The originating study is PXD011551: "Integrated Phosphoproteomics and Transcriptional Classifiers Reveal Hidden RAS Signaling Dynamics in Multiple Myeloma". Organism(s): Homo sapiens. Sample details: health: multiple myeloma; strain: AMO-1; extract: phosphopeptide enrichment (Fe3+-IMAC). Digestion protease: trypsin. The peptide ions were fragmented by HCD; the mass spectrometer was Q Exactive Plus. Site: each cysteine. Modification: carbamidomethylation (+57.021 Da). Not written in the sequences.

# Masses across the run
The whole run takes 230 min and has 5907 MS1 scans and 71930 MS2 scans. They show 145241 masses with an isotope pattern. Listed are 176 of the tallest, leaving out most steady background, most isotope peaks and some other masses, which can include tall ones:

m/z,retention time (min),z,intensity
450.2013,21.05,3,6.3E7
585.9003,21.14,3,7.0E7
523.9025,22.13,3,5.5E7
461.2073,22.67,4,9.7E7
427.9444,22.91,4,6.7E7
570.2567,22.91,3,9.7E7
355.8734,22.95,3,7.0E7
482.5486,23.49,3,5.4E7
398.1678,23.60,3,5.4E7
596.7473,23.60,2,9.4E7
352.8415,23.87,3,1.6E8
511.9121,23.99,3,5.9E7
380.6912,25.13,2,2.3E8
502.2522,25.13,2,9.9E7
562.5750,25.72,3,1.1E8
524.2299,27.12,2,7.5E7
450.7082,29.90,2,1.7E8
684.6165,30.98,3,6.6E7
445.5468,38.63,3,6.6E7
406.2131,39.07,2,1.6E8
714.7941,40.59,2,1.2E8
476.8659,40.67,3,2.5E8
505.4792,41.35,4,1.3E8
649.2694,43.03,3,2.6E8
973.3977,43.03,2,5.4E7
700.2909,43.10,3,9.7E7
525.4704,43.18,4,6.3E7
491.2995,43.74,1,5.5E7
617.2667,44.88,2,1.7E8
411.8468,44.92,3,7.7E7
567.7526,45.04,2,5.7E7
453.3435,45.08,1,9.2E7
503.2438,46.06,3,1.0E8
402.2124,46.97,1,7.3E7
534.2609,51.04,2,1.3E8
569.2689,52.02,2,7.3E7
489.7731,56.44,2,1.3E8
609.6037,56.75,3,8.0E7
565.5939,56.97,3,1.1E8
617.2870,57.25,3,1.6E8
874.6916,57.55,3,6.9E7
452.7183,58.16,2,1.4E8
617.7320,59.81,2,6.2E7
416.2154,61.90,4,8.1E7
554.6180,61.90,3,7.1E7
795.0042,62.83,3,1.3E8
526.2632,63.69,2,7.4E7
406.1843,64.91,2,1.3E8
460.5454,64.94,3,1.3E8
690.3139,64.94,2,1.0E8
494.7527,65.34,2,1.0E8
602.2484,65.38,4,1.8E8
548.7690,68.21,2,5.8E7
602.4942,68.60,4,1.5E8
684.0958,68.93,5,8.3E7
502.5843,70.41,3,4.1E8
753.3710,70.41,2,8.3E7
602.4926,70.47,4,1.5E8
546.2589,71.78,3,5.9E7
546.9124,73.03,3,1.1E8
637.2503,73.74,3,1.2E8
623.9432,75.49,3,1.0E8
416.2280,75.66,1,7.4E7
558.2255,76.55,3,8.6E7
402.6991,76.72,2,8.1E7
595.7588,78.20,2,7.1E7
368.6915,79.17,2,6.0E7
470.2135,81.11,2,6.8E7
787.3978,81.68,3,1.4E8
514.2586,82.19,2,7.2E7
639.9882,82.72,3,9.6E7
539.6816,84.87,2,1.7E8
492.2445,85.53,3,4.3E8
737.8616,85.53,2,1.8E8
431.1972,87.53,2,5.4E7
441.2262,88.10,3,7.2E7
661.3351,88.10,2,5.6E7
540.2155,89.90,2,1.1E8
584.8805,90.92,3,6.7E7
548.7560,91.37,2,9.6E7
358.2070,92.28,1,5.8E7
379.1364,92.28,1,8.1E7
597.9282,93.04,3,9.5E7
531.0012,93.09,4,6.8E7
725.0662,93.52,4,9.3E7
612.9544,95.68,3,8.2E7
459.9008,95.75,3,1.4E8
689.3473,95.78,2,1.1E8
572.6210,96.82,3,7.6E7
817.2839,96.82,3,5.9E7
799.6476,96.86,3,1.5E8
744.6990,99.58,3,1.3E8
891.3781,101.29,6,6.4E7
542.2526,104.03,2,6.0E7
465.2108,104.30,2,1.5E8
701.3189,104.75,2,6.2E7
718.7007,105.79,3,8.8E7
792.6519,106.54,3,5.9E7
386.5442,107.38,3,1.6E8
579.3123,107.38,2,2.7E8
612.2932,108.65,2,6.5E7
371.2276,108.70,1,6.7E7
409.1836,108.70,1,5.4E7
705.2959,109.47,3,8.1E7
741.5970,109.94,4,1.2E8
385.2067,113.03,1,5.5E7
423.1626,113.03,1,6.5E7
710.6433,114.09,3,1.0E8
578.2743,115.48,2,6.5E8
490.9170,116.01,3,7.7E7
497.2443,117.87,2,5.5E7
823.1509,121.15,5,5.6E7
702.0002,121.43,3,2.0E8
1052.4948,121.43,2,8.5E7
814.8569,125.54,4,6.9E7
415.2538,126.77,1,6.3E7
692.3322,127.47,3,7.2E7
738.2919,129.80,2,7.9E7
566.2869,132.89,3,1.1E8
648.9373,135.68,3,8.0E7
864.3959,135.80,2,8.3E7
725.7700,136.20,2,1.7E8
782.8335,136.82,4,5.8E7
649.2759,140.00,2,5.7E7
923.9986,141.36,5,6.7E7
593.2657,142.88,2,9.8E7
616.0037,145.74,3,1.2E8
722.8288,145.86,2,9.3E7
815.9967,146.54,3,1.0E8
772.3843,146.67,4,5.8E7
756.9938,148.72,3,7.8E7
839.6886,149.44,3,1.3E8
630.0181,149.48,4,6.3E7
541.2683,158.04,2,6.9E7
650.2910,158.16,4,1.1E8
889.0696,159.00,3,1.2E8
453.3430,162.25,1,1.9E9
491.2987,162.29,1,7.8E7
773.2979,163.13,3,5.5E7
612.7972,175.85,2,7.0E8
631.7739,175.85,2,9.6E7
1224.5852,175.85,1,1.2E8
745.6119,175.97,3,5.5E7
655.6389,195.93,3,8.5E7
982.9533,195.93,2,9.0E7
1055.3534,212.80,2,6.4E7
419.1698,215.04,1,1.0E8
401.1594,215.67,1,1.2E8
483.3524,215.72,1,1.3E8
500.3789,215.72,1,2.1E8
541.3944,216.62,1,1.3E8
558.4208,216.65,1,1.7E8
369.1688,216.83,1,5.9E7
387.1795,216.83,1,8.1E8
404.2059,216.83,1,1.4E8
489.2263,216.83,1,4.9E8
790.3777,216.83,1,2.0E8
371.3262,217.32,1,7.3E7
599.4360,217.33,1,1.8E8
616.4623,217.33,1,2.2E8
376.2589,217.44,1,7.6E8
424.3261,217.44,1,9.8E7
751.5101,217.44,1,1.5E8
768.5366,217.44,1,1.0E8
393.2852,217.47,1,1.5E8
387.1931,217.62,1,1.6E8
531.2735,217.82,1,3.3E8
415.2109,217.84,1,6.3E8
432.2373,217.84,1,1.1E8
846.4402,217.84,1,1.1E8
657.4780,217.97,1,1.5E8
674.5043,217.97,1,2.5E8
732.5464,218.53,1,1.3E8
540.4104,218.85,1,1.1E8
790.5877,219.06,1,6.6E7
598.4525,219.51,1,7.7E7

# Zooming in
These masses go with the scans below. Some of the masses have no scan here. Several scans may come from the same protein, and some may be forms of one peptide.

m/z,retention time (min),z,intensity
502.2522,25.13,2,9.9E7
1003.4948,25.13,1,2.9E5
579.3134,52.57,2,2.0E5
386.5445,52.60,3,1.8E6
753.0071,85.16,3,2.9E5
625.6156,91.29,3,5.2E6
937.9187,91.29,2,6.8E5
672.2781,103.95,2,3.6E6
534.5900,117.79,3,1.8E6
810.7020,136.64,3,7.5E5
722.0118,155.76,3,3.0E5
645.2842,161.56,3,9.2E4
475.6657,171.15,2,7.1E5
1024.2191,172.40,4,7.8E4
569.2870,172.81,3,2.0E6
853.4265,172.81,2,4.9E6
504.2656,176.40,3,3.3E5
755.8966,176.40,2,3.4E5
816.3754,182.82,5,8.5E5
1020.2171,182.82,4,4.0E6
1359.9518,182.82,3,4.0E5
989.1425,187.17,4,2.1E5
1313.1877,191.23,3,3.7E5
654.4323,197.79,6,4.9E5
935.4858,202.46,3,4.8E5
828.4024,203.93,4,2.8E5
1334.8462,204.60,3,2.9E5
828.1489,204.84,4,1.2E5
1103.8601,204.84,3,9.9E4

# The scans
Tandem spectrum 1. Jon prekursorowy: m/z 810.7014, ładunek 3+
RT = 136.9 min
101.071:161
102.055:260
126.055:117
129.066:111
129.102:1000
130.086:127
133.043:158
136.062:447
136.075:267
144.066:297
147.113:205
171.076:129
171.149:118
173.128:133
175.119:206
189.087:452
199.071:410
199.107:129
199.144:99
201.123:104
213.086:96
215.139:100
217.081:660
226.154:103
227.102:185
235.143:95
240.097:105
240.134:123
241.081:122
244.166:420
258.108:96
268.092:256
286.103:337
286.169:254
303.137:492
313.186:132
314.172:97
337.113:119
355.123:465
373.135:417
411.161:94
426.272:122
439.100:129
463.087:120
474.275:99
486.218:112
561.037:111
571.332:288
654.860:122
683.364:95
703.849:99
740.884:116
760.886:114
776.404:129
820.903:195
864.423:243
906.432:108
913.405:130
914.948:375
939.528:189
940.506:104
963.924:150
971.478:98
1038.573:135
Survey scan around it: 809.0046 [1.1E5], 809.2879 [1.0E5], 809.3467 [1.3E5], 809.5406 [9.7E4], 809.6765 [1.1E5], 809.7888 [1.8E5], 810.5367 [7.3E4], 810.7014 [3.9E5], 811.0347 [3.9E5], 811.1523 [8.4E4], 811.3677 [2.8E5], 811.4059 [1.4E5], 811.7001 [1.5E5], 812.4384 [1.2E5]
Rank 1: DTSSITSCGDGNVVKQEQLS(ph)PK
Conf.: very strong, 99%
Next best: none close
Source protein: Nuclear receptor coactivator 3 (NCOA3, Q9Y6Q9)
Identified fragments:
imm Q: 101.071
imm E: 102.055
y1-H2O: 129.102
y1-NH3: 130.086
imm C(cam): 133.043
y1: 147.113
internal-VV-CO: 171.149
internal-SI-CO: 173.128
a2: 189.087
b2-H2O: 199.071
internal-VV: 199.144
internal-SI: 201.123
internal-IT: 215.139
b2: 217.081
y2-H2O: 226.154
internal-QE-H2O: 240.097
y2: 244.166
internal-QE: 258.108
b3-H2O: 286.103
y3-H3PO4: 313.186
b4-H2O: 373.135
y3: 411.161
y4-H3PO4: 426.272
b5-H2O: 486.218
y12-H3PO4²⁺: 654.860
y6-H3PO4: 683.364
y12²⁺: 703.849
y14-H3PO4²⁺: 740.884
y15-H3PO4²⁺: 820.903
y16-H3PO4²⁺: 864.423
y16²⁺: 913.405
y17-H3PO4²⁺: 914.948
y8-H3PO4: 939.528
y17²⁺: 963.924
y18-H3PO4²⁺: 971.478
y9-H3PO4: 1038.573

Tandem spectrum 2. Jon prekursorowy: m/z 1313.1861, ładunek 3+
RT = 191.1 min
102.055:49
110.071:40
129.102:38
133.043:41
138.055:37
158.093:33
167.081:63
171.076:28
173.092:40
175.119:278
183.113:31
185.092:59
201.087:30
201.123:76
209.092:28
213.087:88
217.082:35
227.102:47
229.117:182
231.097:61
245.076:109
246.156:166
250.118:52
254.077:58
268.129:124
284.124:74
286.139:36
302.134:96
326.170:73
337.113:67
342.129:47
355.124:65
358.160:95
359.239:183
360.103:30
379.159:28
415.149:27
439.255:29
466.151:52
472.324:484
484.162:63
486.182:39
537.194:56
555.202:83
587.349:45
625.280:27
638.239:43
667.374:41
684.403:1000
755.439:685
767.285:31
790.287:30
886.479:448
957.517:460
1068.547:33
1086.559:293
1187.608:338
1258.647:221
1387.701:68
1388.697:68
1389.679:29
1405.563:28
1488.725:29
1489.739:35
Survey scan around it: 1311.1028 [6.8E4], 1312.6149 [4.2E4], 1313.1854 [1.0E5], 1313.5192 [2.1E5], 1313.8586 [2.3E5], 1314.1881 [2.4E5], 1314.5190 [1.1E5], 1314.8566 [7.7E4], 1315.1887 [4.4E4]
Rank 1: IDEPSTPYHSM(ox)MGDDEDACS(ph)DTEATEAMAPDILAR
Conf.: very weak, 30%
Next best: IDEPSTPYHSMM(ox)GDDEDACS(ph)DTEATEAMAPDILAR - very weak, 30%; IDEPST(ph)PYHSM(ox)MGDDEDACSDTEATEAMAPDILAR - very weak, 15%; IDEPS(ph)TPYHSM(ox)MGDDEDACSDTEATEAMAPDILAR - very weak, 10%
Too few site-determining ions to place the modification firmly.
Source protein: Protein phosphatase inhibitor 2 (PPP1R2, P41236)
Identified fragments (first sequence):
imm E: 102.055
imm H: 110.071
imm C(cam): 133.043
y1-NH3: 158.093
internal-PS-H2O: 167.081
internal-AT: 173.092
y1: 175.119
internal-PS: 185.092
internal-EA: 201.087
a2: 201.123
internal-EP-H2O: 209.092
internal-PD: 213.087
internal-DT: 217.082
internal-EP: 227.102
b2: 229.117
internal-TE: 231.097
internal-DE: 245.076
y2: 246.156
internal-PST-H2O: 268.129
internal-APD: 284.124
internal-PST: 286.139
internal-TEA: 302.134
internal-PDI: 326.170
internal-DEP: 342.129
b3: 358.160
y3: 359.239
internal-DDE: 360.103
internal-PDIL: 439.255
y4: 472.324
y5: 587.349
b6-H2O: 625.280
y6-NH3: 667.374
y6: 684.403
y7: 755.439
y8: 886.479
y9: 957.517
y10-H2O: 1068.547
y10: 1086.559
y11: 1187.608
y12: 1258.647
b12: 1405.563
y14: 1488.725
y14+i: 1489.739

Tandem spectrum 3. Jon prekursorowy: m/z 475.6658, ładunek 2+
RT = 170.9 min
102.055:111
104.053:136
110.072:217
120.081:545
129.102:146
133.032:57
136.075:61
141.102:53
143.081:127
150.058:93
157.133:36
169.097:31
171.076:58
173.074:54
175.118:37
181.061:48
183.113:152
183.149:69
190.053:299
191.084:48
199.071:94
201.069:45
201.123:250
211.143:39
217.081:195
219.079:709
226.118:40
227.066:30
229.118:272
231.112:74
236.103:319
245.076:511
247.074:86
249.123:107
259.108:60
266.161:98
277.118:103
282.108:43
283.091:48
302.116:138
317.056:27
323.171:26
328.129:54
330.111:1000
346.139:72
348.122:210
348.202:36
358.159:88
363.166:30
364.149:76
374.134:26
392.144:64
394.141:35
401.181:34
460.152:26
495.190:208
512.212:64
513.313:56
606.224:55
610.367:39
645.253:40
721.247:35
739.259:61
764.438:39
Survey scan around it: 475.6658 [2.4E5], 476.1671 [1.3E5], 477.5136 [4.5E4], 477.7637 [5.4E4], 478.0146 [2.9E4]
Rank 1: IDEFES(ph)M
Conf.: very strong, 99%
Next best: none close
Source protein: Moesin (MSN, P26038) (or a close relative)
Identified fragments:
imm E: 102.055
imm M: 104.053
imm F: 120.081
y1: 150.058
a2: 201.123
y2-H3PO4: 219.079
b2: 229.118
y2: 317.056
y3-H3PO4: 348.122
b3: 358.159
internal-DEF-H2O: 374.134
internal-DEF: 392.144
y4-H3PO4: 495.190
y6-H3PO4: 739.259

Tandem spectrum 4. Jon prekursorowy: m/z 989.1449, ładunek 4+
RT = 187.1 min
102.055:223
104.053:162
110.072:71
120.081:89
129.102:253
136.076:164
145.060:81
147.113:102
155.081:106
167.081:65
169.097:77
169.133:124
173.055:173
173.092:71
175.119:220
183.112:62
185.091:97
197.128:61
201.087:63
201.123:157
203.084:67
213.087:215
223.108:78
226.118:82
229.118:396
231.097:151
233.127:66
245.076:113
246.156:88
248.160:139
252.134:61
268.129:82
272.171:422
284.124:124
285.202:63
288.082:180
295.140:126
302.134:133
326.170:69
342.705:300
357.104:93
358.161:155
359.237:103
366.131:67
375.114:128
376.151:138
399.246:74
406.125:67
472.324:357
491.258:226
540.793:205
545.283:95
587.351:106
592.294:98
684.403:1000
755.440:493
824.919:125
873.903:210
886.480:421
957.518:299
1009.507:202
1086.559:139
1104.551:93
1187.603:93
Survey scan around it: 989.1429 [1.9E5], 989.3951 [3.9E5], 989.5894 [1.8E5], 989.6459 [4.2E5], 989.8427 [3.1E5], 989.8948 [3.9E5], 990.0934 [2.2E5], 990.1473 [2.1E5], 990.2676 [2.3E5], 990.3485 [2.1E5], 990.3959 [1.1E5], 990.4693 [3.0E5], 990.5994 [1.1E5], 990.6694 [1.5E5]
Rank 1: IDEPST(ph)PYHSM(ox)M(ox)GDDEDACSDTEATEAMAPDILAR
Conf.: weak, 40%
Next best: IDEPS(ph)TPYHSM(ox)M(ox)GDDEDACSDTEATEAMAPDILAR - very weak, 15%; IDEPSTPYHS(ph)M(ox)M(ox)GDDEDACSDTEATEAMAPDILAR - very weak, 15%; IDEPSTPYHSM(ox)M(ox)GDDEDACS(ph)DTEATEAMAPDILAR - very weak, 10%
Too few site-determining ions to place the modification firmly.
Source protein: Protein phosphatase inhibitor 2 (PPP1R2, P41236), if the peptide is right
Identified fragments (first sequence):
imm E: 102.055
imm M: 104.053
imm H: 110.072
imm Y: 136.076
internal-GD-CO: 145.060
internal-AT-H2O: 155.081
internal-PS-H2O: 167.081
internal-AP: 169.097
internal-GD: 173.055
internal-AT: 173.092
y1: 175.119
internal-PS: 185.091
internal-EA: 201.087
a2: 201.123
internal-AM: 203.084
internal-PD: 213.087
b2: 229.118
internal-TE: 231.097
internal-DE: 245.076
y2: 246.156
internal-APD: 284.124
internal-GDD: 288.082
internal-TEA: 302.134
internal-PDI: 326.170
y6²⁺: 342.705
b3: 358.161
y3: 359.237
y4: 472.324
y5: 587.351
y6: 684.403
y7: 755.440
y8: 886.480
y9: 957.518
y10: 1086.559
y11: 1187.603

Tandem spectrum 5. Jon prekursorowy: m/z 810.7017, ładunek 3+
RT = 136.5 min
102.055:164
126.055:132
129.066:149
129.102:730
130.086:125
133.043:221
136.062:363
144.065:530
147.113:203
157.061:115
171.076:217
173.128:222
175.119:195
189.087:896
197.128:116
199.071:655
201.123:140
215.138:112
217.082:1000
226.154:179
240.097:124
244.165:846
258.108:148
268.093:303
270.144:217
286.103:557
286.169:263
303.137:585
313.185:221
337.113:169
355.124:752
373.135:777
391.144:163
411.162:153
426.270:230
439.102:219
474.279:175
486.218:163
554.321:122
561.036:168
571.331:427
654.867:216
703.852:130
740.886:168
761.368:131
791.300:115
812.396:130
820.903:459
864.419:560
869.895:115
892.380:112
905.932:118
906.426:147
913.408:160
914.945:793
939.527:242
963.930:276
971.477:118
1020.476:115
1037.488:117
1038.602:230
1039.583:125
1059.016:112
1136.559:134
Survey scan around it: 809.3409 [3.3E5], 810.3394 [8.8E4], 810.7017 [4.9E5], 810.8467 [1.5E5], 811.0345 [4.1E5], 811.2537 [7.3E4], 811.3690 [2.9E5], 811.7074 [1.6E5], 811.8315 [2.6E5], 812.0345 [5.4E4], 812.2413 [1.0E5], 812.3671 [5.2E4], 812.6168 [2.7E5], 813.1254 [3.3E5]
Same precursor as scan 1 and at about the same time. Shared peaks include that scan's b2, y1, y2, y3, y12²⁺, y16²⁺ and y17²⁺.
Rank 1: DTSSITSCGDGNVVKQEQLS(ph)PK
Conf.: very strong, 99%
Next best: none close
Source protein: Nuclear receptor coactivator 3 (NCOA3, Q9Y6Q9)
Identified fragments:
imm E: 102.055
y1-H2O: 129.102
y1-NH3: 130.086
imm C(cam): 133.043
y1: 147.113
internal-SI-CO: 173.128
a2: 189.087
internal-IT-H2O: 197.128
b2-H2O: 199.071
internal-SI: 201.123
internal-IT: 215.138
b2: 217.082
y2-H2O: 226.154
internal-QE-H2O: 240.097
y2: 244.165
internal-QE: 258.108
b3-H2O: 286.103
y3-H3PO4: 313.185
b4-H2O: 373.135
b4: 391.144
y3: 411.162
y4-H3PO4: 426.270
b5-H2O: 486.218
y5-H3PO4: 554.321
y12-H3PO4²⁺: 654.867
y12²⁺: 703.852
y14-H3PO4²⁺: 740.886
y13²⁺: 761.368
y15-H3PO4²⁺: 820.903
y16-H3PO4²⁺: 864.419
y15²⁺: 869.895
y7-NH3: 892.380
y16²⁺: 913.408
y17-H3PO4²⁺: 914.945
y8-H3PO4: 939.527
y17²⁺: 963.930
y18-H3PO4²⁺: 971.477
y18²⁺: 1020.476
y8: 1037.488
y9-H3PO4: 1038.602
y9: 1136.559

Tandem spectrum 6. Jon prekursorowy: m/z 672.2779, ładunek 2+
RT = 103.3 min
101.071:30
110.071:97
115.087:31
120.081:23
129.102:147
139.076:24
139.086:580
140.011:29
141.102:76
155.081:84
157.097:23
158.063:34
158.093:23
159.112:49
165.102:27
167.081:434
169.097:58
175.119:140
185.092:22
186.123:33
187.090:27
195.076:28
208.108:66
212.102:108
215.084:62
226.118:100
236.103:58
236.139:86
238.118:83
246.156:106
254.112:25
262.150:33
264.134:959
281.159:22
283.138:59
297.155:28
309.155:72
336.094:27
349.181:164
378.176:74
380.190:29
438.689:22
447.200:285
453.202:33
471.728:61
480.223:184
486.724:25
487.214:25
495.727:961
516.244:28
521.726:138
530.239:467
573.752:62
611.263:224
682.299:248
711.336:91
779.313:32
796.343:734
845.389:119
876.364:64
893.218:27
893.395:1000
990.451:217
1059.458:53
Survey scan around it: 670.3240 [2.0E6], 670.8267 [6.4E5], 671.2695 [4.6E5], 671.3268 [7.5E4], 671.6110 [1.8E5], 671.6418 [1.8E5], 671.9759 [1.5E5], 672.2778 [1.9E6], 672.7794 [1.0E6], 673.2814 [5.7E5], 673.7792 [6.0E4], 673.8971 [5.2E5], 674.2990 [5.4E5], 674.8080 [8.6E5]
Rank 1: VSS(ph)PPNAMMSSR
Conf.: strong, 95%
Next best: none close
Source protein: Nuclear receptor coactivator 3 (NCOA3, Q9Y6Q9)
Identified fragments:
y1-NH3: 158.093
a2: 159.112
b2-H2O: 169.097
y1: 175.119
internal-PN: 212.102
y2: 262.150
internal-PNA: 283.138
internal-PPN: 309.155
b3-H2O: 336.094
y3: 349.181
internal-PPNA: 380.190
y8-NH3²⁺: 438.689
y8²⁺: 447.200
y4: 480.223
y9-H2O²⁺: 486.724
y9-NH3²⁺: 487.214
y9²⁺: 495.727
y10-H3PO4²⁺: 530.239
y11-H3PO4²⁺: 573.752
y5: 611.263
y6: 682.299
y7-NH3: 779.313
y7: 796.343
y8-NH3: 876.364
y8: 893.395
y9: 990.451

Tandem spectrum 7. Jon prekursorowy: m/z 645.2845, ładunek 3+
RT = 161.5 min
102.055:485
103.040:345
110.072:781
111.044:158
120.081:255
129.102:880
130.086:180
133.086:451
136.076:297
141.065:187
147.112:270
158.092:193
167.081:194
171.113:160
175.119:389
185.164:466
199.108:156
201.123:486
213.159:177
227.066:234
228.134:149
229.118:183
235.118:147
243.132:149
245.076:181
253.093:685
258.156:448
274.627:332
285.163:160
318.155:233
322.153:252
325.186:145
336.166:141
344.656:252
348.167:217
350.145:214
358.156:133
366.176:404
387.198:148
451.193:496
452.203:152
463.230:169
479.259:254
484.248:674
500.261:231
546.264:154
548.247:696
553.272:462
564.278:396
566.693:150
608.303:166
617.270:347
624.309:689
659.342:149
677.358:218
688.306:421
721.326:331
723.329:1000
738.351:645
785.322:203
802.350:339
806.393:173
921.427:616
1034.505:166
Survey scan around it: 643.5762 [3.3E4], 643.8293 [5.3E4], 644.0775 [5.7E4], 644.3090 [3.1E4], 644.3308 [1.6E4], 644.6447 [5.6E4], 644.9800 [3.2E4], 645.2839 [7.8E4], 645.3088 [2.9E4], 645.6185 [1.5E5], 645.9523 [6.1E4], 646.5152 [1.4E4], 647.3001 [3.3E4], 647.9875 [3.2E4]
Rank 1: TPHDILEDINAS(ph)PEM(ox)R
Conf.: very strong, 98%
Next best: none close
Source protein: Nuclear receptor coactivator 3 (NCOA3, Q9Y6Q9)
Identified fragments:
imm E: 102.055
imm H: 110.072
y1-NH3: 158.092
a2: 171.113
y1: 175.119
b2: 199.108
y2-CH4SO: 258.156
y4²⁺: 274.627
b3-H2O: 318.155
y2: 322.153
b3: 336.166
y6-H3PO4²⁺: 344.656
internal-PHD: 350.145
internal-LED: 358.156
internal-HDI: 366.176
y3-CH4SO: 387.198
b4: 451.193
internal-PHDI: 463.230
internal-HDIL: 479.259
y4-CH4SO: 484.248
b5-H2O: 546.264
y4: 548.247
b5: 564.278
y5-H3PO4: 617.270
b6-H2O: 659.342
b6: 677.358
y6-H3PO4: 688.306
y7-H3PO4: 802.350
b7: 806.393
b8: 921.427
b9: 1034.505

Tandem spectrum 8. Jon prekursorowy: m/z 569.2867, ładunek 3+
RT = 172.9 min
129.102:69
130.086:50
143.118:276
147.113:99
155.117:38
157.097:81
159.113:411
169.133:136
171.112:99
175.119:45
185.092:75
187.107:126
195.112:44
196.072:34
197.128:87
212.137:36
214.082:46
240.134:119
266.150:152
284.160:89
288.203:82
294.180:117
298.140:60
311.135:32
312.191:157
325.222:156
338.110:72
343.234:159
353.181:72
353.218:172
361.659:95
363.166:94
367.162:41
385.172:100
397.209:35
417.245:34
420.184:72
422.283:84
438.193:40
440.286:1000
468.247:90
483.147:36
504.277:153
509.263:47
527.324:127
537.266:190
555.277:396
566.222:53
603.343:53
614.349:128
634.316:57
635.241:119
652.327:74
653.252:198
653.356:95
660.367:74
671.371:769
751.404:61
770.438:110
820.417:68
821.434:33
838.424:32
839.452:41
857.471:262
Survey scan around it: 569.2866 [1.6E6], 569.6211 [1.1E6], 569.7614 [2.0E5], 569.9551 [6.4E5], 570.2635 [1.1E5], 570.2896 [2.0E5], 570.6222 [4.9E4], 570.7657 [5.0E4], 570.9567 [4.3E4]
Rank 1: AVS(ph)LDSPVSVGSSPPVK
Conf.: very strong, 98%
Next best: none close
Source protein: Nuclear receptor coactivator 3 (NCOA3, Q9Y6Q9)
Identified fragments:
y1-H2O: 129.102
y1-NH3: 130.086
a2: 143.118
y1: 147.113
internal-VG: 157.097
internal-VS-CO: 159.113
internal-PV-CO: 169.133
b2: 171.112
internal-SP: 185.092
internal-VS: 187.107
internal-PP: 195.112
internal-PV: 197.128
b3-H3PO4: 240.134
internal-SPV-H2O: 266.150
internal-SPV: 284.160
internal-PPV: 294.180
y3-H2O: 325.222
b3: 338.110
y3: 343.234
b4-H3PO4: 353.218
y4: 440.286
b5-H3PO4: 468.247
internal-S(ph)LDS: 483.147
b6-H3PO4: 555.277
b5: 566.222
y6: 614.349
b6-H2O: 635.241
b7-H3PO4: 652.327
b6: 653.252
y7-H2O: 653.356
y7: 671.371
b8-H3PO4: 751.404
y8: 770.438
b9-H3PO4: 838.424
y9: 857.471

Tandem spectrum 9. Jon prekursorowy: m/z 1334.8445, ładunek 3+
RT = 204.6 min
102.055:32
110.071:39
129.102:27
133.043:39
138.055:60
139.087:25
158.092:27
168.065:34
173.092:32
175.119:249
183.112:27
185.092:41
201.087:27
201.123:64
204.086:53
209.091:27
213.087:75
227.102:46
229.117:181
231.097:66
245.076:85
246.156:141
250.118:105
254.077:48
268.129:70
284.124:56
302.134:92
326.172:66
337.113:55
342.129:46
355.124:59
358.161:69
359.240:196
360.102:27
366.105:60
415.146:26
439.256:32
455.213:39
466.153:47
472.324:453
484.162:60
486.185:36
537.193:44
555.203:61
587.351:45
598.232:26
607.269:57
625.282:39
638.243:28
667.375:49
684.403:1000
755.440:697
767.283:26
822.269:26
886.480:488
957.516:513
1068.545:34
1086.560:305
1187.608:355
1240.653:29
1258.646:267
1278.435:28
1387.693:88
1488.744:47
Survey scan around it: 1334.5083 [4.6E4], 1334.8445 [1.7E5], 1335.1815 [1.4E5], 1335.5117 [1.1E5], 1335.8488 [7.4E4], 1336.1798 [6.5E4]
Rank 1: IDEPST(ph)PYHSMMGDDEDACS(ph)DTEATEAMAPDILAR picked at isotope +1
Conf.: very weak, 25%
Next best: IDEPS(ph)TPYHSMMGDDEDACS(ph)DTEATEAMAPDILAR picked at isotope +1 - very weak, 20%; IDEPST(ph)PYHS(ph)MMGDDEDACSDTEATEAMAPDILAR picked at isotope +1 - very weak, 15%; IDEPS(ph)TPYHS(ph)MMGDDEDACSDTEATEAMAPDILAR picked at isotope +1 - very weak, 10%
Too few site-determining ions to place the modification firmly.
Source protein: Protein phosphatase inhibitor 2 (PPP1R2, P41236), if the peptide is right
Identified fragments (first sequence):
imm E: 102.055
imm H: 110.071
imm C(cam): 133.043
y1-NH3: 158.092
internal-AT: 173.092
y1: 175.119
internal-PS: 185.092
internal-EA: 201.087
a2: 201.123
internal-EP-H2O: 209.091
internal-PD: 213.087
internal-EP: 227.102
b2: 229.117
internal-TE: 231.097
internal-DE: 245.076
y2: 246.156
internal-APD: 284.124
internal-TEA: 302.134
internal-PDI: 326.172
internal-DEP: 342.129
b3: 358.161
y3: 359.240
internal-DDE: 360.102
internal-PST(ph): 366.105
internal-PDIL: 439.256
b4: 455.213
y4: 472.324
y5: 587.351
b6-H3PO4: 625.282
y6-NH3: 667.375
y6: 684.403
y7: 755.440
y8: 886.480
y9: 957.516
y10-H2O: 1068.545
y10: 1086.560
y11: 1187.608
y12: 1258.646
y13: 1387.693
y14: 1488.744

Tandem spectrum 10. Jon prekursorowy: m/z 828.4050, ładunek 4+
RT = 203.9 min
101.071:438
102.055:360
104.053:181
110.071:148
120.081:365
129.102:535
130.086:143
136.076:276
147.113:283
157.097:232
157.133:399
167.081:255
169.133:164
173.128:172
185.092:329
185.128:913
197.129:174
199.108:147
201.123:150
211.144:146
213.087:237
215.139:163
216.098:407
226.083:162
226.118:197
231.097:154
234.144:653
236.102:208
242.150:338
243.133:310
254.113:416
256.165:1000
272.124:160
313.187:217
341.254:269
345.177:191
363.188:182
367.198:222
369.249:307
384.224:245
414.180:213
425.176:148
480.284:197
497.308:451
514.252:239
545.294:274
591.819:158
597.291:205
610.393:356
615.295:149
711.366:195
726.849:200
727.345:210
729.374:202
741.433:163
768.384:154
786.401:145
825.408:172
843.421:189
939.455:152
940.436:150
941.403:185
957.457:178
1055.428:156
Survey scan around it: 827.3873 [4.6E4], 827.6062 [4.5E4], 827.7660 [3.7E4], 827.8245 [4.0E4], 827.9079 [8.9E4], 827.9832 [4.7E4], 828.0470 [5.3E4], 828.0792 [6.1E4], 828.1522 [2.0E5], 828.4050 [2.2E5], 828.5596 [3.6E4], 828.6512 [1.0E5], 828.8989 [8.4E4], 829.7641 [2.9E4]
Rank 1: LAALQLMQQNASQLETPSSLENGGPSS(ph)LESK picked at isotope +2
Conf.: moderate, 70%
Next best: LAALQLMQQNASQLETPSSLENGGPS(ph)SLESK picked at isotope +2 - very weak, 15%
Too few site-determining ions to place the modification firmly.
Source protein: Clustered mitochondria protein homolog (CLUH, O75153)
Identified fragments (first sequence):
imm Q: 101.071
imm E: 102.055
imm M: 104.053
y1-H2O: 129.102
y1-NH3: 130.086
y1: 147.113
internal-PS-CO: 157.097
a2: 157.133
internal-PS-H2O: 167.081
internal-SL-CO: 173.128
internal-PS: 185.092
b2: 185.128
internal-TP: 199.108
internal-SL: 201.123
internal-ET-H2O: 213.087
internal-LE-CO: 215.139
internal-SQ: 216.098
internal-ET: 231.097
y2: 234.144
internal-LQ: 242.150
internal-LE: 243.133
internal-PSS-H2O: 254.113
b3: 256.165
internal-PSS: 272.124
internal-ALQ: 313.187
a4: 341.254
y3-H2O: 345.177
y3: 363.188
b4: 369.249
internal-AALQ: 384.224
y7²⁺: 414.180
b5-NH3: 480.284
b5: 497.308
internal-PSSLE: 514.252
y5-H3PO4: 545.294
b6: 610.393
y7-H3PO4: 729.374
b7: 741.433
y8-H3PO4: 786.401
y9-H3PO4: 843.421
y9: 941.403
y10-H3PO4: 957.457

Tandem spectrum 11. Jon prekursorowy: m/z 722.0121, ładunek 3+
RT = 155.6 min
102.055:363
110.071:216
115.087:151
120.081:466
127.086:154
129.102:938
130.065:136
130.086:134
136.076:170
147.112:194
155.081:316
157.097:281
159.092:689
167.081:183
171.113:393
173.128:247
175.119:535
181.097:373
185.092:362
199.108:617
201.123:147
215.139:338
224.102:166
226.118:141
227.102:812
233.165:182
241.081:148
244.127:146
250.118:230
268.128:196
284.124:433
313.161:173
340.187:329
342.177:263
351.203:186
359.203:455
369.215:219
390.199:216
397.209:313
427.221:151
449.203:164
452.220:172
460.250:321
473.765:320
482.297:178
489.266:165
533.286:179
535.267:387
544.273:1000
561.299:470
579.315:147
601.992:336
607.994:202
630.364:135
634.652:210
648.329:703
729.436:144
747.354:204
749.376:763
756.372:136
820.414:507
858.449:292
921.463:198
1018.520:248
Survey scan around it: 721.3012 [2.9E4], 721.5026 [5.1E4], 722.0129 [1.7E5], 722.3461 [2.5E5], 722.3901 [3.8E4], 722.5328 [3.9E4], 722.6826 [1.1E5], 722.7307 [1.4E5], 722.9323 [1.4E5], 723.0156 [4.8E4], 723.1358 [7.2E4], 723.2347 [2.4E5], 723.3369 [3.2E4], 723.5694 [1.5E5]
Rank 1: LGPELSPSPTS(ph)PTATSTTPSR
Conf.: moderate, 70%
Next best: LGPELS(ph)PSPTSPTATSTTPSR - very weak, 15%; LGPELSPS(ph)PTSPTATSTTPSR - very weak, 10%
Too few site-determining ions to place the modification firmly.
Source protein: mRNA decay activator protein ZFP36 (ZFP36, P26651)
Identified fragments (first sequence):
imm E: 102.055
b2: 171.113
y1: 175.119
internal-GPE: 284.124
internal-PEL: 340.187
y3-NH3: 342.177
y3: 359.203
a4: 369.215
b4: 397.209
internal-PELS: 427.221
y4: 460.250
y5-NH3: 544.273
y5: 561.299
b6-H2O: 579.315
y6: 648.329
y7: 749.376
y8: 820.414
y9: 921.463
y10: 1018.520

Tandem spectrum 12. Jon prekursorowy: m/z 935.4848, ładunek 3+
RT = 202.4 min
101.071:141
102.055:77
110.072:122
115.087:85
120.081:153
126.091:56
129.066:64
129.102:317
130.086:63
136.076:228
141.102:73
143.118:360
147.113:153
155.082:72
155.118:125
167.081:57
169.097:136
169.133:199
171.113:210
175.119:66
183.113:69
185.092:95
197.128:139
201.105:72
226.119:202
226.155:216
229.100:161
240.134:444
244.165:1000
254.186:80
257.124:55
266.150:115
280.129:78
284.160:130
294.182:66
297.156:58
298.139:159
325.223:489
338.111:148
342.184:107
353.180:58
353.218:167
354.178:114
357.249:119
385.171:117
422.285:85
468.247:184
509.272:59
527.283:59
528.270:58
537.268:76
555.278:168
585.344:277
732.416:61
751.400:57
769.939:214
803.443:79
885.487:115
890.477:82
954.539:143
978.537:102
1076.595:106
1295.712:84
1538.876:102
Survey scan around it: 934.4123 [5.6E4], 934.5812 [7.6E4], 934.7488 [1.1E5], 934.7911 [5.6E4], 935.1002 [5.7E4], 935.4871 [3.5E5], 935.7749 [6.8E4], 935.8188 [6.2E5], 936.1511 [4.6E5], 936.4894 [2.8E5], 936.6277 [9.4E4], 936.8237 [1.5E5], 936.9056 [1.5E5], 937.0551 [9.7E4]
Compared with scan 8, this peptide measures about 1098.59 Da heavier. The peaks in common include that scan's b2, b3 and y1. Moved by the same mass: scan 8's y4 to 1538.876 (y14 here).
Rank 1: AVS(ph)LDSPVSVGSSPPVKNISAFPMLPK
Conf.: strong, 95%
Next best: none close
Source protein: Nuclear receptor coactivator 3 (NCOA3, Q9Y6Q9)
Identified fragments:
imm F: 120.081
y1-H2O: 129.102
y1-NH3: 130.086
a2: 143.118
y1: 147.113
internal-SP-H2O: 167.081
internal-PV-CO: 169.133
b2: 171.113
internal-SP: 185.092
internal-PV: 197.128
internal-PM-CO: 201.105
y2-H2O: 226.155
internal-PM: 229.100
b3-H3PO4: 240.134
y2: 244.165
internal-SPV-H2O: 266.150
internal-SPV: 284.160
internal-PPV: 294.182
internal-PVK: 325.223
b3: 338.111
internal-PML: 342.184
b4-H3PO4: 353.218
y3: 357.249
b5-H3PO4: 468.247
internal-PVSVGS: 527.283
b6-H3PO4: 555.278
y5: 585.344
y6: 732.416
b8-H3PO4: 751.400
y14²⁺: 769.939
y7: 803.443
y17²⁺: 885.487
y8: 890.477
y19²⁺: 978.537
y21²⁺: 1076.595
y14: 1538.876

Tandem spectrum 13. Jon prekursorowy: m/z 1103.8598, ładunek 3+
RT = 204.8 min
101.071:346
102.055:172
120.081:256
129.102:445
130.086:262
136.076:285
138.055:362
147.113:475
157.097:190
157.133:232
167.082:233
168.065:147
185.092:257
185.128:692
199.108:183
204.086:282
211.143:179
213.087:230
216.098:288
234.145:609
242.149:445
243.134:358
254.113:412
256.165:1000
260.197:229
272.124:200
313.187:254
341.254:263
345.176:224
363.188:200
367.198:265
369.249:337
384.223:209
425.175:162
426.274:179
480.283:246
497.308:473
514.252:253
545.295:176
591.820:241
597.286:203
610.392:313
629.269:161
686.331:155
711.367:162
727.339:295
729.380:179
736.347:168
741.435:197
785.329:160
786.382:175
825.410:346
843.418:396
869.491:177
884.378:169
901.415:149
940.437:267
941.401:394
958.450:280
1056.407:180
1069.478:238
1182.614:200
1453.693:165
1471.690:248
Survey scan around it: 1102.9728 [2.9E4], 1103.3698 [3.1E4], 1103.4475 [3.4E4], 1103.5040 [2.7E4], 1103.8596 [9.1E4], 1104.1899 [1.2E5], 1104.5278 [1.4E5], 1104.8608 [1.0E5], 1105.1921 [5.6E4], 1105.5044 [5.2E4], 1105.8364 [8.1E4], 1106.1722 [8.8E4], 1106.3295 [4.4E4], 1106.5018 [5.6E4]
Rank 1: LAALQLMQQNASQLETPSSLEN(deam)GGPSS(ph)LESK
Conf.: strong, 90%
Next best: none close
Source protein: Clustered mitochondria protein homolog (CLUH, O75153)
Identified fragments:
imm Q: 101.071
imm E: 102.055
y1-H2O: 129.102
y1-NH3: 130.086
y1: 147.113
internal-PS-CO: 157.097
a2: 157.133
internal-PS-H2O: 167.082
internal-PS: 185.092
b2: 185.128
internal-TP: 199.108
internal-SQ: 216.098
y2: 234.145
internal-LQ: 242.149
internal-LE: 243.134
internal-PSS-H2O: 254.113
b3: 256.165
internal-PSS: 272.124
internal-ALQ: 313.187
a4: 341.254
y3-H2O: 345.176
y3: 363.188
b4: 369.249
internal-AALQ: 384.223
internal-ALQL: 426.274
b5-NH3: 480.283
b5: 497.308
internal-PSSLE: 514.252
y5-H3PO4: 545.295
b6: 610.392
y7-H3PO4: 729.380
y15-H3PO4²⁺: 736.347
b7: 741.435
y9-H3PO4: 843.418
b8: 869.491
y8: 884.378
y9: 941.401
y10-H3PO4: 958.450
y15-H3PO4: 1471.690

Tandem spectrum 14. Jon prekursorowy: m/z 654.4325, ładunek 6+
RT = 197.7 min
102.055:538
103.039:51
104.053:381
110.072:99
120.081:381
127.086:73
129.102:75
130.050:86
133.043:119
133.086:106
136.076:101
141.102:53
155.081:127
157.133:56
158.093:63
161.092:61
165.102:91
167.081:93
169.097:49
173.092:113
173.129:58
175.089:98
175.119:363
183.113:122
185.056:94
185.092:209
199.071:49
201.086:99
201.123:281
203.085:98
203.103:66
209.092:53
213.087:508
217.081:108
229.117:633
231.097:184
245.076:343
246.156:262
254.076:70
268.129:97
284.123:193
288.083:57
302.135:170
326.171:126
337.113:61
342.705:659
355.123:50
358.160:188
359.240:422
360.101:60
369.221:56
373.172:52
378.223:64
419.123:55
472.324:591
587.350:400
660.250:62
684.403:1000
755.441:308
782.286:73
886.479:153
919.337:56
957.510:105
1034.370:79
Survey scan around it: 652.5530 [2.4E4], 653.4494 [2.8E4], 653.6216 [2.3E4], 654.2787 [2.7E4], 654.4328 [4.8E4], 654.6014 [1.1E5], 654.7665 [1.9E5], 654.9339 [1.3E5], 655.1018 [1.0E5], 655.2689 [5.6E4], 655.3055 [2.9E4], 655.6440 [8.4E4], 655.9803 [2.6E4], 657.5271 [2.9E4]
Rank 1: IDEPST(ph)PYHSMMGDDEDACSDTEATEAMAPDILAR
Conf.: weak, 40%
Next best: IDEPSTPYHS(ph)MMGDDEDACSDTEATEAMAPDILAR - very weak, 20%; IDEPS(ph)TPYHSMMGDDEDACSDTEATEAMAPDILAR - very weak, 15%
Too few site-determining ions to place the modification firmly.
Source protein: Protein phosphatase inhibitor 2 (PPP1R2, P41236), if the peptide is right
Identified fragments (first sequence):
imm E: 102.055
imm M: 104.053
imm H: 110.072
imm C(cam): 133.043
imm Y: 136.076
internal-AP-CO: 141.102
internal-AT-H2O: 155.081
y1-NH3: 158.093
internal-PS-H2O: 167.081
internal-AP: 169.097
internal-AT: 173.092
internal-AM-CO: 175.089
y1: 175.119
internal-PS: 185.092
internal-DT-H2O: 199.071
internal-EA: 201.086
a2: 201.123
internal-AM: 203.085
internal-TE-CO: 203.103
internal-PD: 213.087
internal-DT: 217.081
b2: 229.117
internal-TE: 231.097
internal-DE: 245.076
y2: 246.156
internal-APD: 284.123
internal-GDD: 288.083
internal-TEA: 302.135
internal-PDI: 326.171
y6²⁺: 342.705
b3: 358.160
y3: 359.240
internal-DDE: 360.101
y7-H2O²⁺: 369.221
internal-ATEA: 373.172
y7²⁺: 378.223
internal-MGDD: 419.123
y4: 472.324
y5: 587.350
y6: 684.403
y7: 755.441
y8: 886.479
y9: 957.510

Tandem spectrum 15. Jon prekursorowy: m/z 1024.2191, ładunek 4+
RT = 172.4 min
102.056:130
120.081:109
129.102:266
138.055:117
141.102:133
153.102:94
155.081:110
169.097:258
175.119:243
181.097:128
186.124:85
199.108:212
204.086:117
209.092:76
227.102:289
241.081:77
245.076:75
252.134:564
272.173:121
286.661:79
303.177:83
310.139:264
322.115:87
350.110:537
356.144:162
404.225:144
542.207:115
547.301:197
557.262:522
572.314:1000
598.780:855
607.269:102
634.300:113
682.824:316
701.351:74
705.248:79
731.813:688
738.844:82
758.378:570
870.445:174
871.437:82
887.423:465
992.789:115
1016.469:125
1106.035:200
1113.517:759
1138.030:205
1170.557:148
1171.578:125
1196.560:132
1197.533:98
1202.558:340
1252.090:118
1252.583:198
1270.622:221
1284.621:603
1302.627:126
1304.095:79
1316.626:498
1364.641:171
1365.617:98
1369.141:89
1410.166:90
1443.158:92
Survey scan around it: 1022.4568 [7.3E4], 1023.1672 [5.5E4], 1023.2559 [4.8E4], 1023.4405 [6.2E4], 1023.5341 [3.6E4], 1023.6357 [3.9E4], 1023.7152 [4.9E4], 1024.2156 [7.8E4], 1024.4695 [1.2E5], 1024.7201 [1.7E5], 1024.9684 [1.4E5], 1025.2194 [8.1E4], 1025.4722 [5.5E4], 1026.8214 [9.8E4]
Rank 1: RYVQPPEMIGPM(ox)RPEQFSDEVEPAT(ph)PEEGEPATQR
Conf.: weak, 50%
Next best: RYVQPPEM(ox)IGPMRPEQFSDEVEPAT(ph)PEEGEPATQR - weak, 50%
Too few site-determining ions to place the modification firmly.
Source protein: G antigen 12G (GAGE12G, P0CL81) (or a close relative)
Identified fragments (first sequence):
imm E: 102.056
imm F: 120.081
internal-PA-CO: 141.102
internal-GP: 155.081
internal-PA: 169.097
y1: 175.119
internal-PE-CO: 199.108
internal-PE-H2O: 209.092
internal-PE: 227.102
internal-DE: 245.076
y5²⁺: 286.661
y2: 303.177
internal-PAT(ph): 350.110
internal-PEE: 356.144
y3: 404.225
internal-PEEGE: 542.207
b4: 547.301
y10²⁺: 557.262
y5: 572.314
y11-H3PO4²⁺: 598.780
y12-H3PO4²⁺: 634.300
y13-H3PO4²⁺: 682.824
y6: 701.351
internal-PAT(ph)PEE: 705.248
y13²⁺: 731.813
y7: 758.378
b7: 870.445
y8: 887.423
y9: 1016.469
y10: 1113.517
b19²⁺: 1138.030
y11-H3PO4: 1196.560
b20²⁺: 1202.558
b21²⁺: 1252.090
b21²⁺+i: 1252.583
y13-H3PO4: 1364.641

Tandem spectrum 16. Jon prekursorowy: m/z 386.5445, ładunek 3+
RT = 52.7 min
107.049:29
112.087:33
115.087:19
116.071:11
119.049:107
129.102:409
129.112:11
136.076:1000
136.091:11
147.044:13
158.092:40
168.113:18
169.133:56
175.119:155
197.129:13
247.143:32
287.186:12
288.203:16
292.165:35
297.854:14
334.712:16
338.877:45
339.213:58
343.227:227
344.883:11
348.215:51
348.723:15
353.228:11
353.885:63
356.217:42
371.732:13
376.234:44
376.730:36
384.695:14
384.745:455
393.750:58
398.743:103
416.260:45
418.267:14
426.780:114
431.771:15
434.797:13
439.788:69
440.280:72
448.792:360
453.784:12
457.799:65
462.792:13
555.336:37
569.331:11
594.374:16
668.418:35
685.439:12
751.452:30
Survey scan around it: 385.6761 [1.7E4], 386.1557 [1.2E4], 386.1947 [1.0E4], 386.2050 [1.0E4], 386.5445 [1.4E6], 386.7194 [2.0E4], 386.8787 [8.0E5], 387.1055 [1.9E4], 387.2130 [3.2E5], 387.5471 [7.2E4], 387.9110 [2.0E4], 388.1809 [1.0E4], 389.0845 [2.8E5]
Rank 1: YKT(ph)LRQIR
Conf.: very strong, 99%
Next best: none close
Source protein: Moesin (MSN, P26038) (or a close relative)
Identified fragments:
imm R-NH3: 112.087
imm R: 129.112
imm Y: 136.076
y2-NH3²⁺: 136.091
y1-NH3: 158.092
y1: 175.119
y2: 288.203
b2: 292.165
y5-NH3²⁺: 334.712
y5²⁺: 343.227
precursor-H3PO4³⁺: 353.885
y6-H3PO4²⁺: 384.745
y3: 416.260
y7-H3PO4²⁺: 448.792
y4-NH3: 555.336
y5-NH3: 668.418
y5: 685.439

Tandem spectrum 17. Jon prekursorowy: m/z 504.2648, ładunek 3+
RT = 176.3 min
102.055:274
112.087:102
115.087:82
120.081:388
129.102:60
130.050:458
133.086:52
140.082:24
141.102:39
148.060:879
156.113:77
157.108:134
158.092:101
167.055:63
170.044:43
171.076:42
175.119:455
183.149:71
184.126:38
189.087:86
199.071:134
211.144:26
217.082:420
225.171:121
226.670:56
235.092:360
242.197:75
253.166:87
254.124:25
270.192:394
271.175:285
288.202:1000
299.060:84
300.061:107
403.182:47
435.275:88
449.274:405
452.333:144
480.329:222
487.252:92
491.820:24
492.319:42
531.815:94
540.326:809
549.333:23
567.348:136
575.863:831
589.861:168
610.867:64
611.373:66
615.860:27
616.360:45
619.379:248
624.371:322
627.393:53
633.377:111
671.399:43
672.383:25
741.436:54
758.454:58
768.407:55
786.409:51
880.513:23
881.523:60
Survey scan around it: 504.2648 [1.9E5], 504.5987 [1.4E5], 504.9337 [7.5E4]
Rank 1: RLPIFNRIS(ph)VSE
Conf.: very strong, 99%
Next best: none close
Source protein: mRNA decay activator protein ZFP36 (ZFP36, P26651)
Identified fragments:
imm E: 102.055
imm R-NH3: 112.087
imm F: 120.081
y1-H2O: 130.050
y1: 148.060
b3-H2O²⁺: 175.119
internal-LP-CO: 183.149
b3²⁺: 184.126
internal-LP: 211.144
y2-H2O: 217.082
y2: 235.092
a2: 242.197
b2-NH3: 253.166
b2: 270.192
y4-H3PO4: 403.182
b7²⁺: 449.274
a4: 452.333
b4: 480.329
b9-H3PO4²⁺: 540.326
b10-H3PO4²⁺: 589.861
b5: 627.393
b11-H3PO4²⁺: 633.377
b6: 741.436
y7-H3PO4: 786.409
b7-NH3: 880.513

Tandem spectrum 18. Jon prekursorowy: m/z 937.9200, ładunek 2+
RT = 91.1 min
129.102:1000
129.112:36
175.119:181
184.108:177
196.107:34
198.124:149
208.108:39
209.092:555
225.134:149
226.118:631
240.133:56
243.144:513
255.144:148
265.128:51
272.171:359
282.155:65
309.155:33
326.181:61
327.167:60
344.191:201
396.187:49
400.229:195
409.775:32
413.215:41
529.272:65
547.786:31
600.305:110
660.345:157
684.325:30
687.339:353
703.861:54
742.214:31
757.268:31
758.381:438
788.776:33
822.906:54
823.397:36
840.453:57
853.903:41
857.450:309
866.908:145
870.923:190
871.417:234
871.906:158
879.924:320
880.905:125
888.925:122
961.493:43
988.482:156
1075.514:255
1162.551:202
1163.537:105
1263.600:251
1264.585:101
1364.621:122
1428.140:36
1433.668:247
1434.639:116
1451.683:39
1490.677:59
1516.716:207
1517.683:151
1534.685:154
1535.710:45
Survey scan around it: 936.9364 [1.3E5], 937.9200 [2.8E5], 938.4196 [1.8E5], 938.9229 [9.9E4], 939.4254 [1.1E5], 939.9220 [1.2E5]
Rank 1: NKTS(ph)TTSSMVASAEQPR
Conf.: strong, 90%
Next best: NKTST(ph)TSSMVASAEQPR - very weak, 10%
Too few site-determining ions to place the modification firmly.
Source protein: Protein phosphatase inhibitor 2 (PPP1R2, P41236) (or a close relative)
Identified fragments (first sequence):
imm R: 129.112
y1: 175.119
b2-H2O: 225.134
b2-NH3: 226.118
b2: 243.144
y2-NH3: 255.144
y2: 272.171
b3-H2O: 326.181
b3-NH3: 327.167
b3: 344.191
y3: 400.229
b4-H3PO4: 413.215
y4: 529.272
y5: 600.305
y6: 687.339
y7: 758.381
y8: 857.450
y16²⁺: 880.905
precursor-H3PO4²⁺: 888.925
y9: 988.482
y10: 1075.514
y11: 1162.551
y12: 1263.600
y14-H3PO4: 1433.668

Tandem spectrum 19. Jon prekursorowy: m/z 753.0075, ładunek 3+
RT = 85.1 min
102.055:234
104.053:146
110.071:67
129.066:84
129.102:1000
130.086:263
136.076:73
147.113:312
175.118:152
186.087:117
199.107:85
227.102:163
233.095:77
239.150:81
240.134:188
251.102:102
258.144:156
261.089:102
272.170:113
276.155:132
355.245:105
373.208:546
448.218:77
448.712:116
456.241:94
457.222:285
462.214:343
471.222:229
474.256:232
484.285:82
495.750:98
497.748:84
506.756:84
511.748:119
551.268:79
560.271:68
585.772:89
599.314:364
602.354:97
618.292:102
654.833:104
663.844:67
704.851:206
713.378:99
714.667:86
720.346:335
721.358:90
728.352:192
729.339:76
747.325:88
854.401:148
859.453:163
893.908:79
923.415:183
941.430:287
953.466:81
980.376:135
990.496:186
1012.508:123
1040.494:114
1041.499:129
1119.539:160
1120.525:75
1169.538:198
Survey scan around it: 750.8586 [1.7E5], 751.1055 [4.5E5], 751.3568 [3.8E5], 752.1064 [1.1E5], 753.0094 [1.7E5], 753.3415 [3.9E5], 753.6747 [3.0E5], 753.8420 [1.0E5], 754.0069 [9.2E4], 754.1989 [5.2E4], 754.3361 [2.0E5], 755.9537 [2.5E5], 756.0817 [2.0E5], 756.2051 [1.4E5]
Rank 1: RVVEDEGSS(ph)VEMEQKTPEK
Conf.: weak, 50%
Next best: RVVEDEGS(ph)SVEMEQKTPEK - weak, 45%
Too few site-determining ions to place the modification firmly.
Source protein: Coiled-coil domain-containing protein 82 (CCDC82, Q8N4S0)
Identified fragments (first sequence):
imm E: 102.055
imm M: 104.053
y1-H2O: 129.102
y1-NH3: 130.086
y1: 147.113
internal-TP: 199.107
internal-PE: 227.102
internal-EM-CO: 233.095
b2-NH3: 239.150
y2-H2O: 258.144
internal-EM: 261.089
y2: 276.155
b3: 355.245
y3: 373.208
y4-H2O: 456.241
b9-H3PO4²⁺: 471.222
y4: 474.256
b4: 484.285
y8²⁺: 495.750
y9-H2O²⁺: 551.268
y9²⁺: 560.271
b5: 599.314
y5: 602.354
y6-NH3: 713.378
precursor-H3PO4³⁺: 720.346
b6: 728.352
precursor-NH3³⁺: 747.325
b8-H2O: 854.401
y7: 859.453
b16-H3PO4²⁺: 893.908
b9-H3PO4: 941.430
y8: 990.496
b10-H3PO4: 1040.494
b10-H3PO4+i: 1041.499
y9: 1119.539
b11-H3PO4: 1169.538

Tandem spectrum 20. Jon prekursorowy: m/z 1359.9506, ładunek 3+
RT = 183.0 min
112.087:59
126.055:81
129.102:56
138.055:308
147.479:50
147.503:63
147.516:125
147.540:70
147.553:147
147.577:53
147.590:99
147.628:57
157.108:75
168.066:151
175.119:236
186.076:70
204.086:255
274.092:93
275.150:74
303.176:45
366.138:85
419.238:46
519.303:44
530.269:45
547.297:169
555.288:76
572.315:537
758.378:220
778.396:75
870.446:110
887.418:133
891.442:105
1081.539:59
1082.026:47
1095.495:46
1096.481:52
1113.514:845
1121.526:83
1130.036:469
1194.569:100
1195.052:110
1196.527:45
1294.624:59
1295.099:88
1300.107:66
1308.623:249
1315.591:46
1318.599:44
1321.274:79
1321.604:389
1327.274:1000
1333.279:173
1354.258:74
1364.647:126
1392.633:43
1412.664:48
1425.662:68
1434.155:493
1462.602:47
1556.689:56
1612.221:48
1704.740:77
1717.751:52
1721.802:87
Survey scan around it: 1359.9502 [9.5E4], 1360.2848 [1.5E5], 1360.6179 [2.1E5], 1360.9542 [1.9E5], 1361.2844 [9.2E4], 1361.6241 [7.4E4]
Rank 1: RYVQPPEMIGPMRPEQFSDEVEPAT(ph)PEEGEPATQR
Conf.: strong, 90%
Next best: none close
Source protein: G antigen 12G (GAGE12G, P0CL81) (or a close relative)
Identified fragments:
imm R-NH3: 112.087
y1-H2O: 157.108
y1: 175.119
y2: 303.176
b3: 419.238
a4: 519.303
b4-NH3: 530.269
b4: 547.297
y5-NH3: 555.288
y5: 572.315
y7: 758.378
b13²⁺: 778.396
b7: 870.446
y8: 887.418
b15²⁺: 891.442
y10-H2O: 1095.495
y10-NH3: 1096.481
y10: 1113.514
b19-NH3²⁺: 1121.526
b19²⁺: 1130.036
b22-NH3²⁺: 1300.107
b22²⁺: 1308.623
precursor-NH3³⁺: 1354.258
y13-H3PO4: 1364.647
y30²⁺: 1717.751
y16-H3PO4: 1721.802

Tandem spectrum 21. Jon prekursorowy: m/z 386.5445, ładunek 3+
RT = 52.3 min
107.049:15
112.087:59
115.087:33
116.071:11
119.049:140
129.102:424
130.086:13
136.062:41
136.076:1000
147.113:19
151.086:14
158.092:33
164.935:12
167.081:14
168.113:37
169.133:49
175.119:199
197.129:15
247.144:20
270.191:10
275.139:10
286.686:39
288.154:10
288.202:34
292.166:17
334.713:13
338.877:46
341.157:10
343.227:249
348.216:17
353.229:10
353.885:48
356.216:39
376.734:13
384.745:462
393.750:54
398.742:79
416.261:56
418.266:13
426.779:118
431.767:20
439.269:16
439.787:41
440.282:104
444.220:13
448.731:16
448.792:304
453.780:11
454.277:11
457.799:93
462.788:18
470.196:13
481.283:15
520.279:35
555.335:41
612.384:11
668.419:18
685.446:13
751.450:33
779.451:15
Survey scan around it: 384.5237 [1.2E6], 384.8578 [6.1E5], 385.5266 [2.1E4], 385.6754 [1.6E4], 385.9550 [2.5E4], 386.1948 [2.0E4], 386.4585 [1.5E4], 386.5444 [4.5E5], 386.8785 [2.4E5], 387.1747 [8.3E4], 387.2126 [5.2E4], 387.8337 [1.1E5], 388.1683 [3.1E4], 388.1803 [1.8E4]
Same precursor as scan 16 and at about the same time. Shared peaks include that scan's b2, y1, y2, y3, y5 and y5²⁺.
Rank 1: YKT(ph)LRQIR
Conf.: very strong, 99%
Next best: none close
Source protein: Moesin (MSN, P26038) (or a close relative)
Identified fragments:
imm R-NH3: 112.087
imm Y: 136.076
y1-NH3: 158.092
y1: 175.119
y2-H2O: 270.191
b2-NH3: 275.139
y4²⁺: 286.686
y2: 288.202
b2: 292.166
y5-NH3²⁺: 334.713
y5²⁺: 343.227
precursor-H3PO4³⁺: 353.885
y6-H3PO4²⁺: 384.745
y3: 416.261
y7-H3PO4²⁺: 448.792
y4-NH3: 555.335
y5-NH3: 668.419
y5: 685.446

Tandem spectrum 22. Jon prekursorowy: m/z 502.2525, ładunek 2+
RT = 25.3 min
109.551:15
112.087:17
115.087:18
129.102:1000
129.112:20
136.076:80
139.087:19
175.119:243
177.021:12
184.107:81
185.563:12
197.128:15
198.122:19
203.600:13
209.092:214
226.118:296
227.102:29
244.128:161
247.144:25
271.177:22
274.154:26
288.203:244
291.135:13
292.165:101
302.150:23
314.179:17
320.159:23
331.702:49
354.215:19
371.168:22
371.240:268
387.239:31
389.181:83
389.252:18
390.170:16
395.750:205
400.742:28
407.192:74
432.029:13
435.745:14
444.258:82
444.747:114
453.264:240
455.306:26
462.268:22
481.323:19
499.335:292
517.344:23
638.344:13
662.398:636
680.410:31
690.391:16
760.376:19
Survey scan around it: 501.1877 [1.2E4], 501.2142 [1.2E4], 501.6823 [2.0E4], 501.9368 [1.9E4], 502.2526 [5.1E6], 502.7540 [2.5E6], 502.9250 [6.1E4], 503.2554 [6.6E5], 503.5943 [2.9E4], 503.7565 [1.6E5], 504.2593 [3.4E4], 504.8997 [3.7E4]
Rank 1: DKYKT(ph)LR
Conf.: very strong, 99%
Next best: none close
Source protein: Moesin (MSN, P26038) (or a close relative)
Identified fragments:
imm R-NH3: 112.087
imm R: 129.112
imm Y: 136.076
y1: 175.119
b2-H2O: 226.118
b2-NH3: 227.102
b2: 244.128
y2-NH3: 271.177
y2: 288.203
internal-KY: 292.165
y5-H3PO4²⁺: 331.702
y3-H3PO4: 371.240
b3-H2O: 389.181
b3-NH3: 390.170
y6-H3PO4²⁺: 395.750
b3: 407.192
precursor-H3PO4²⁺: 453.264
y4-H3PO4: 499.335
y5-H3PO4: 662.398
y5: 760.376

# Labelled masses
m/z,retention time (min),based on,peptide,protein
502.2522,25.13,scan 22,DKYKT(ph)LR,MSN (or a close relative)
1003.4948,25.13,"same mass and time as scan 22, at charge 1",DKYKT(ph)LR,MSN (or a close relative)
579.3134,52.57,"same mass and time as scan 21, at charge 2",YKT(ph)LRQIR,MSN (or a close relative)
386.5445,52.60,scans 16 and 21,YKT(ph)LRQIR,MSN (or a close relative)
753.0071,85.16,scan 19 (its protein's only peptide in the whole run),RVVEDEGSS(ph)VEMEQKTPEK (site uncertain),CCDC82 (rests on one peptide)
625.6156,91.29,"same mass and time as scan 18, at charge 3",NKTS(ph)TTSSMVASAEQPR (site uncertain),PPP1R2 (or a close relative)
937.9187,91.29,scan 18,NKTS(ph)TTSSMVASAEQPR (site uncertain),PPP1R2 (or a close relative)
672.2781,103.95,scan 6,VSS(ph)PPNAMMSSR,NCOA3
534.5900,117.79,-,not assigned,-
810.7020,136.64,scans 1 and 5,DTSSITSCGDGNVVKQEQLS(ph)PK,NCOA3
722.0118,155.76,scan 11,LGPELSPSPTS(ph)PTATSTTPSR (site uncertain),ZFP36
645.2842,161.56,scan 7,TPHDILEDINAS(ph)PEM(ox)R,NCOA3
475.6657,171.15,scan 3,IDEFES(ph)M,MSN (or a close relative)
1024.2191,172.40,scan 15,RYVQPPEMIGPM(ox)RPEQFSDEVEPAT(ph)PEEGEPATQR (site uncertain),GAGE12G (or a close relative)
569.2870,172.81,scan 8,AVS(ph)LDSPVSVGSSPPVK,NCOA3
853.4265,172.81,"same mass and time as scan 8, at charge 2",AVS(ph)LDSPVSVGSSPPVK,NCOA3
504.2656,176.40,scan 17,RLPIFNRIS(ph)VSE,ZFP36
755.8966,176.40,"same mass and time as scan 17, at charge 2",RLPIFNRIS(ph)VSE,ZFP36
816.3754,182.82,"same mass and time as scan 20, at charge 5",RYVQPPEMIGPMRPEQFSDEVEPAT(ph)PEEGEPATQR,GAGE12G (or a close relative)
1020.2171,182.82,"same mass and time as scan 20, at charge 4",RYVQPPEMIGPMRPEQFSDEVEPAT(ph)PEEGEPATQR,GAGE12G (or a close relative)
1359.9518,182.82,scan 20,RYVQPPEMIGPMRPEQFSDEVEPAT(ph)PEEGEPATQR,GAGE12G (or a close relative)
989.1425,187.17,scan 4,IDEPST(ph)PYHSM(ox)M(ox)GDDEDACSDTEATEAMAPDILAR (only a guess),"PPP1R2, if the peptide is right"
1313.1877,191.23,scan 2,IDEPSTPYHSM(ox)MGDDEDACS(ph)DTEATEAMAPDILAR (site uncertain),PPP1R2
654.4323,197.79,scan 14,IDEPST(ph)PYHSMMGDDEDACSDTEATEAMAPDILAR (only a guess),"PPP1R2, if the peptide is right"
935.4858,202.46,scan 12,AVS(ph)LDSPVSVGSSPPVKNISAFPMLPK,NCOA3
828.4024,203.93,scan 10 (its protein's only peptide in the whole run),LAALQLMQQNASQLETPSSLENGGPSS(ph)LESK picked at isotope +2 (site uncertain),CLUH (rests on one peptide)
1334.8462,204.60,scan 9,IDEPST(ph)PYHSMMGDDEDACS(ph)DTEATEAMAPDILAR picked at isotope +1 (only a guess),"PPP1R2, if the peptide is right"
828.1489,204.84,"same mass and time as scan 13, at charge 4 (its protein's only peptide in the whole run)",LAALQLMQQNASQLETPSSLEN(deam)GGPSS(ph)LESK,CLUH (rests on one peptide)
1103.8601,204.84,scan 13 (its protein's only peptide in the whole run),LAALQLMQQNASQLETPSSLEN(deam)GGPSS(ph)LESK,CLUH (rests on one peptide)

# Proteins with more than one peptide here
- Scans 1, 5, 6, 7, 8 and 12: 5 peptides of Nuclear receptor coactivator 3 (NCOA3, Q9Y6Q9). These scans cover residues 203-218, 709-730, 855-881 and 1328-1339 of its 1424 residues.
- Scans 2 and 18: 2 peptides of Protein phosphatase inhibitor 2 (PPP1R2, P41236). These scans cover residues 17-33 and 68-102 of its 205 residues. 1 of the peptides could also come from a close relative. Scans 4, 9 and 14 may belong here too.
- Scans 3, 16, 21 and 22: 3 peptides of Moesin (MSN, P26038). These scans cover residues 554-563 and 571-577 of its 577 residues. Each could also come from a close relative.
- Scans 11 and 17: 2 peptides of mRNA decay activator protein ZFP36 (ZFP36, P26651). These scans cover residues 83-103 and 315-326 of its 326 residues.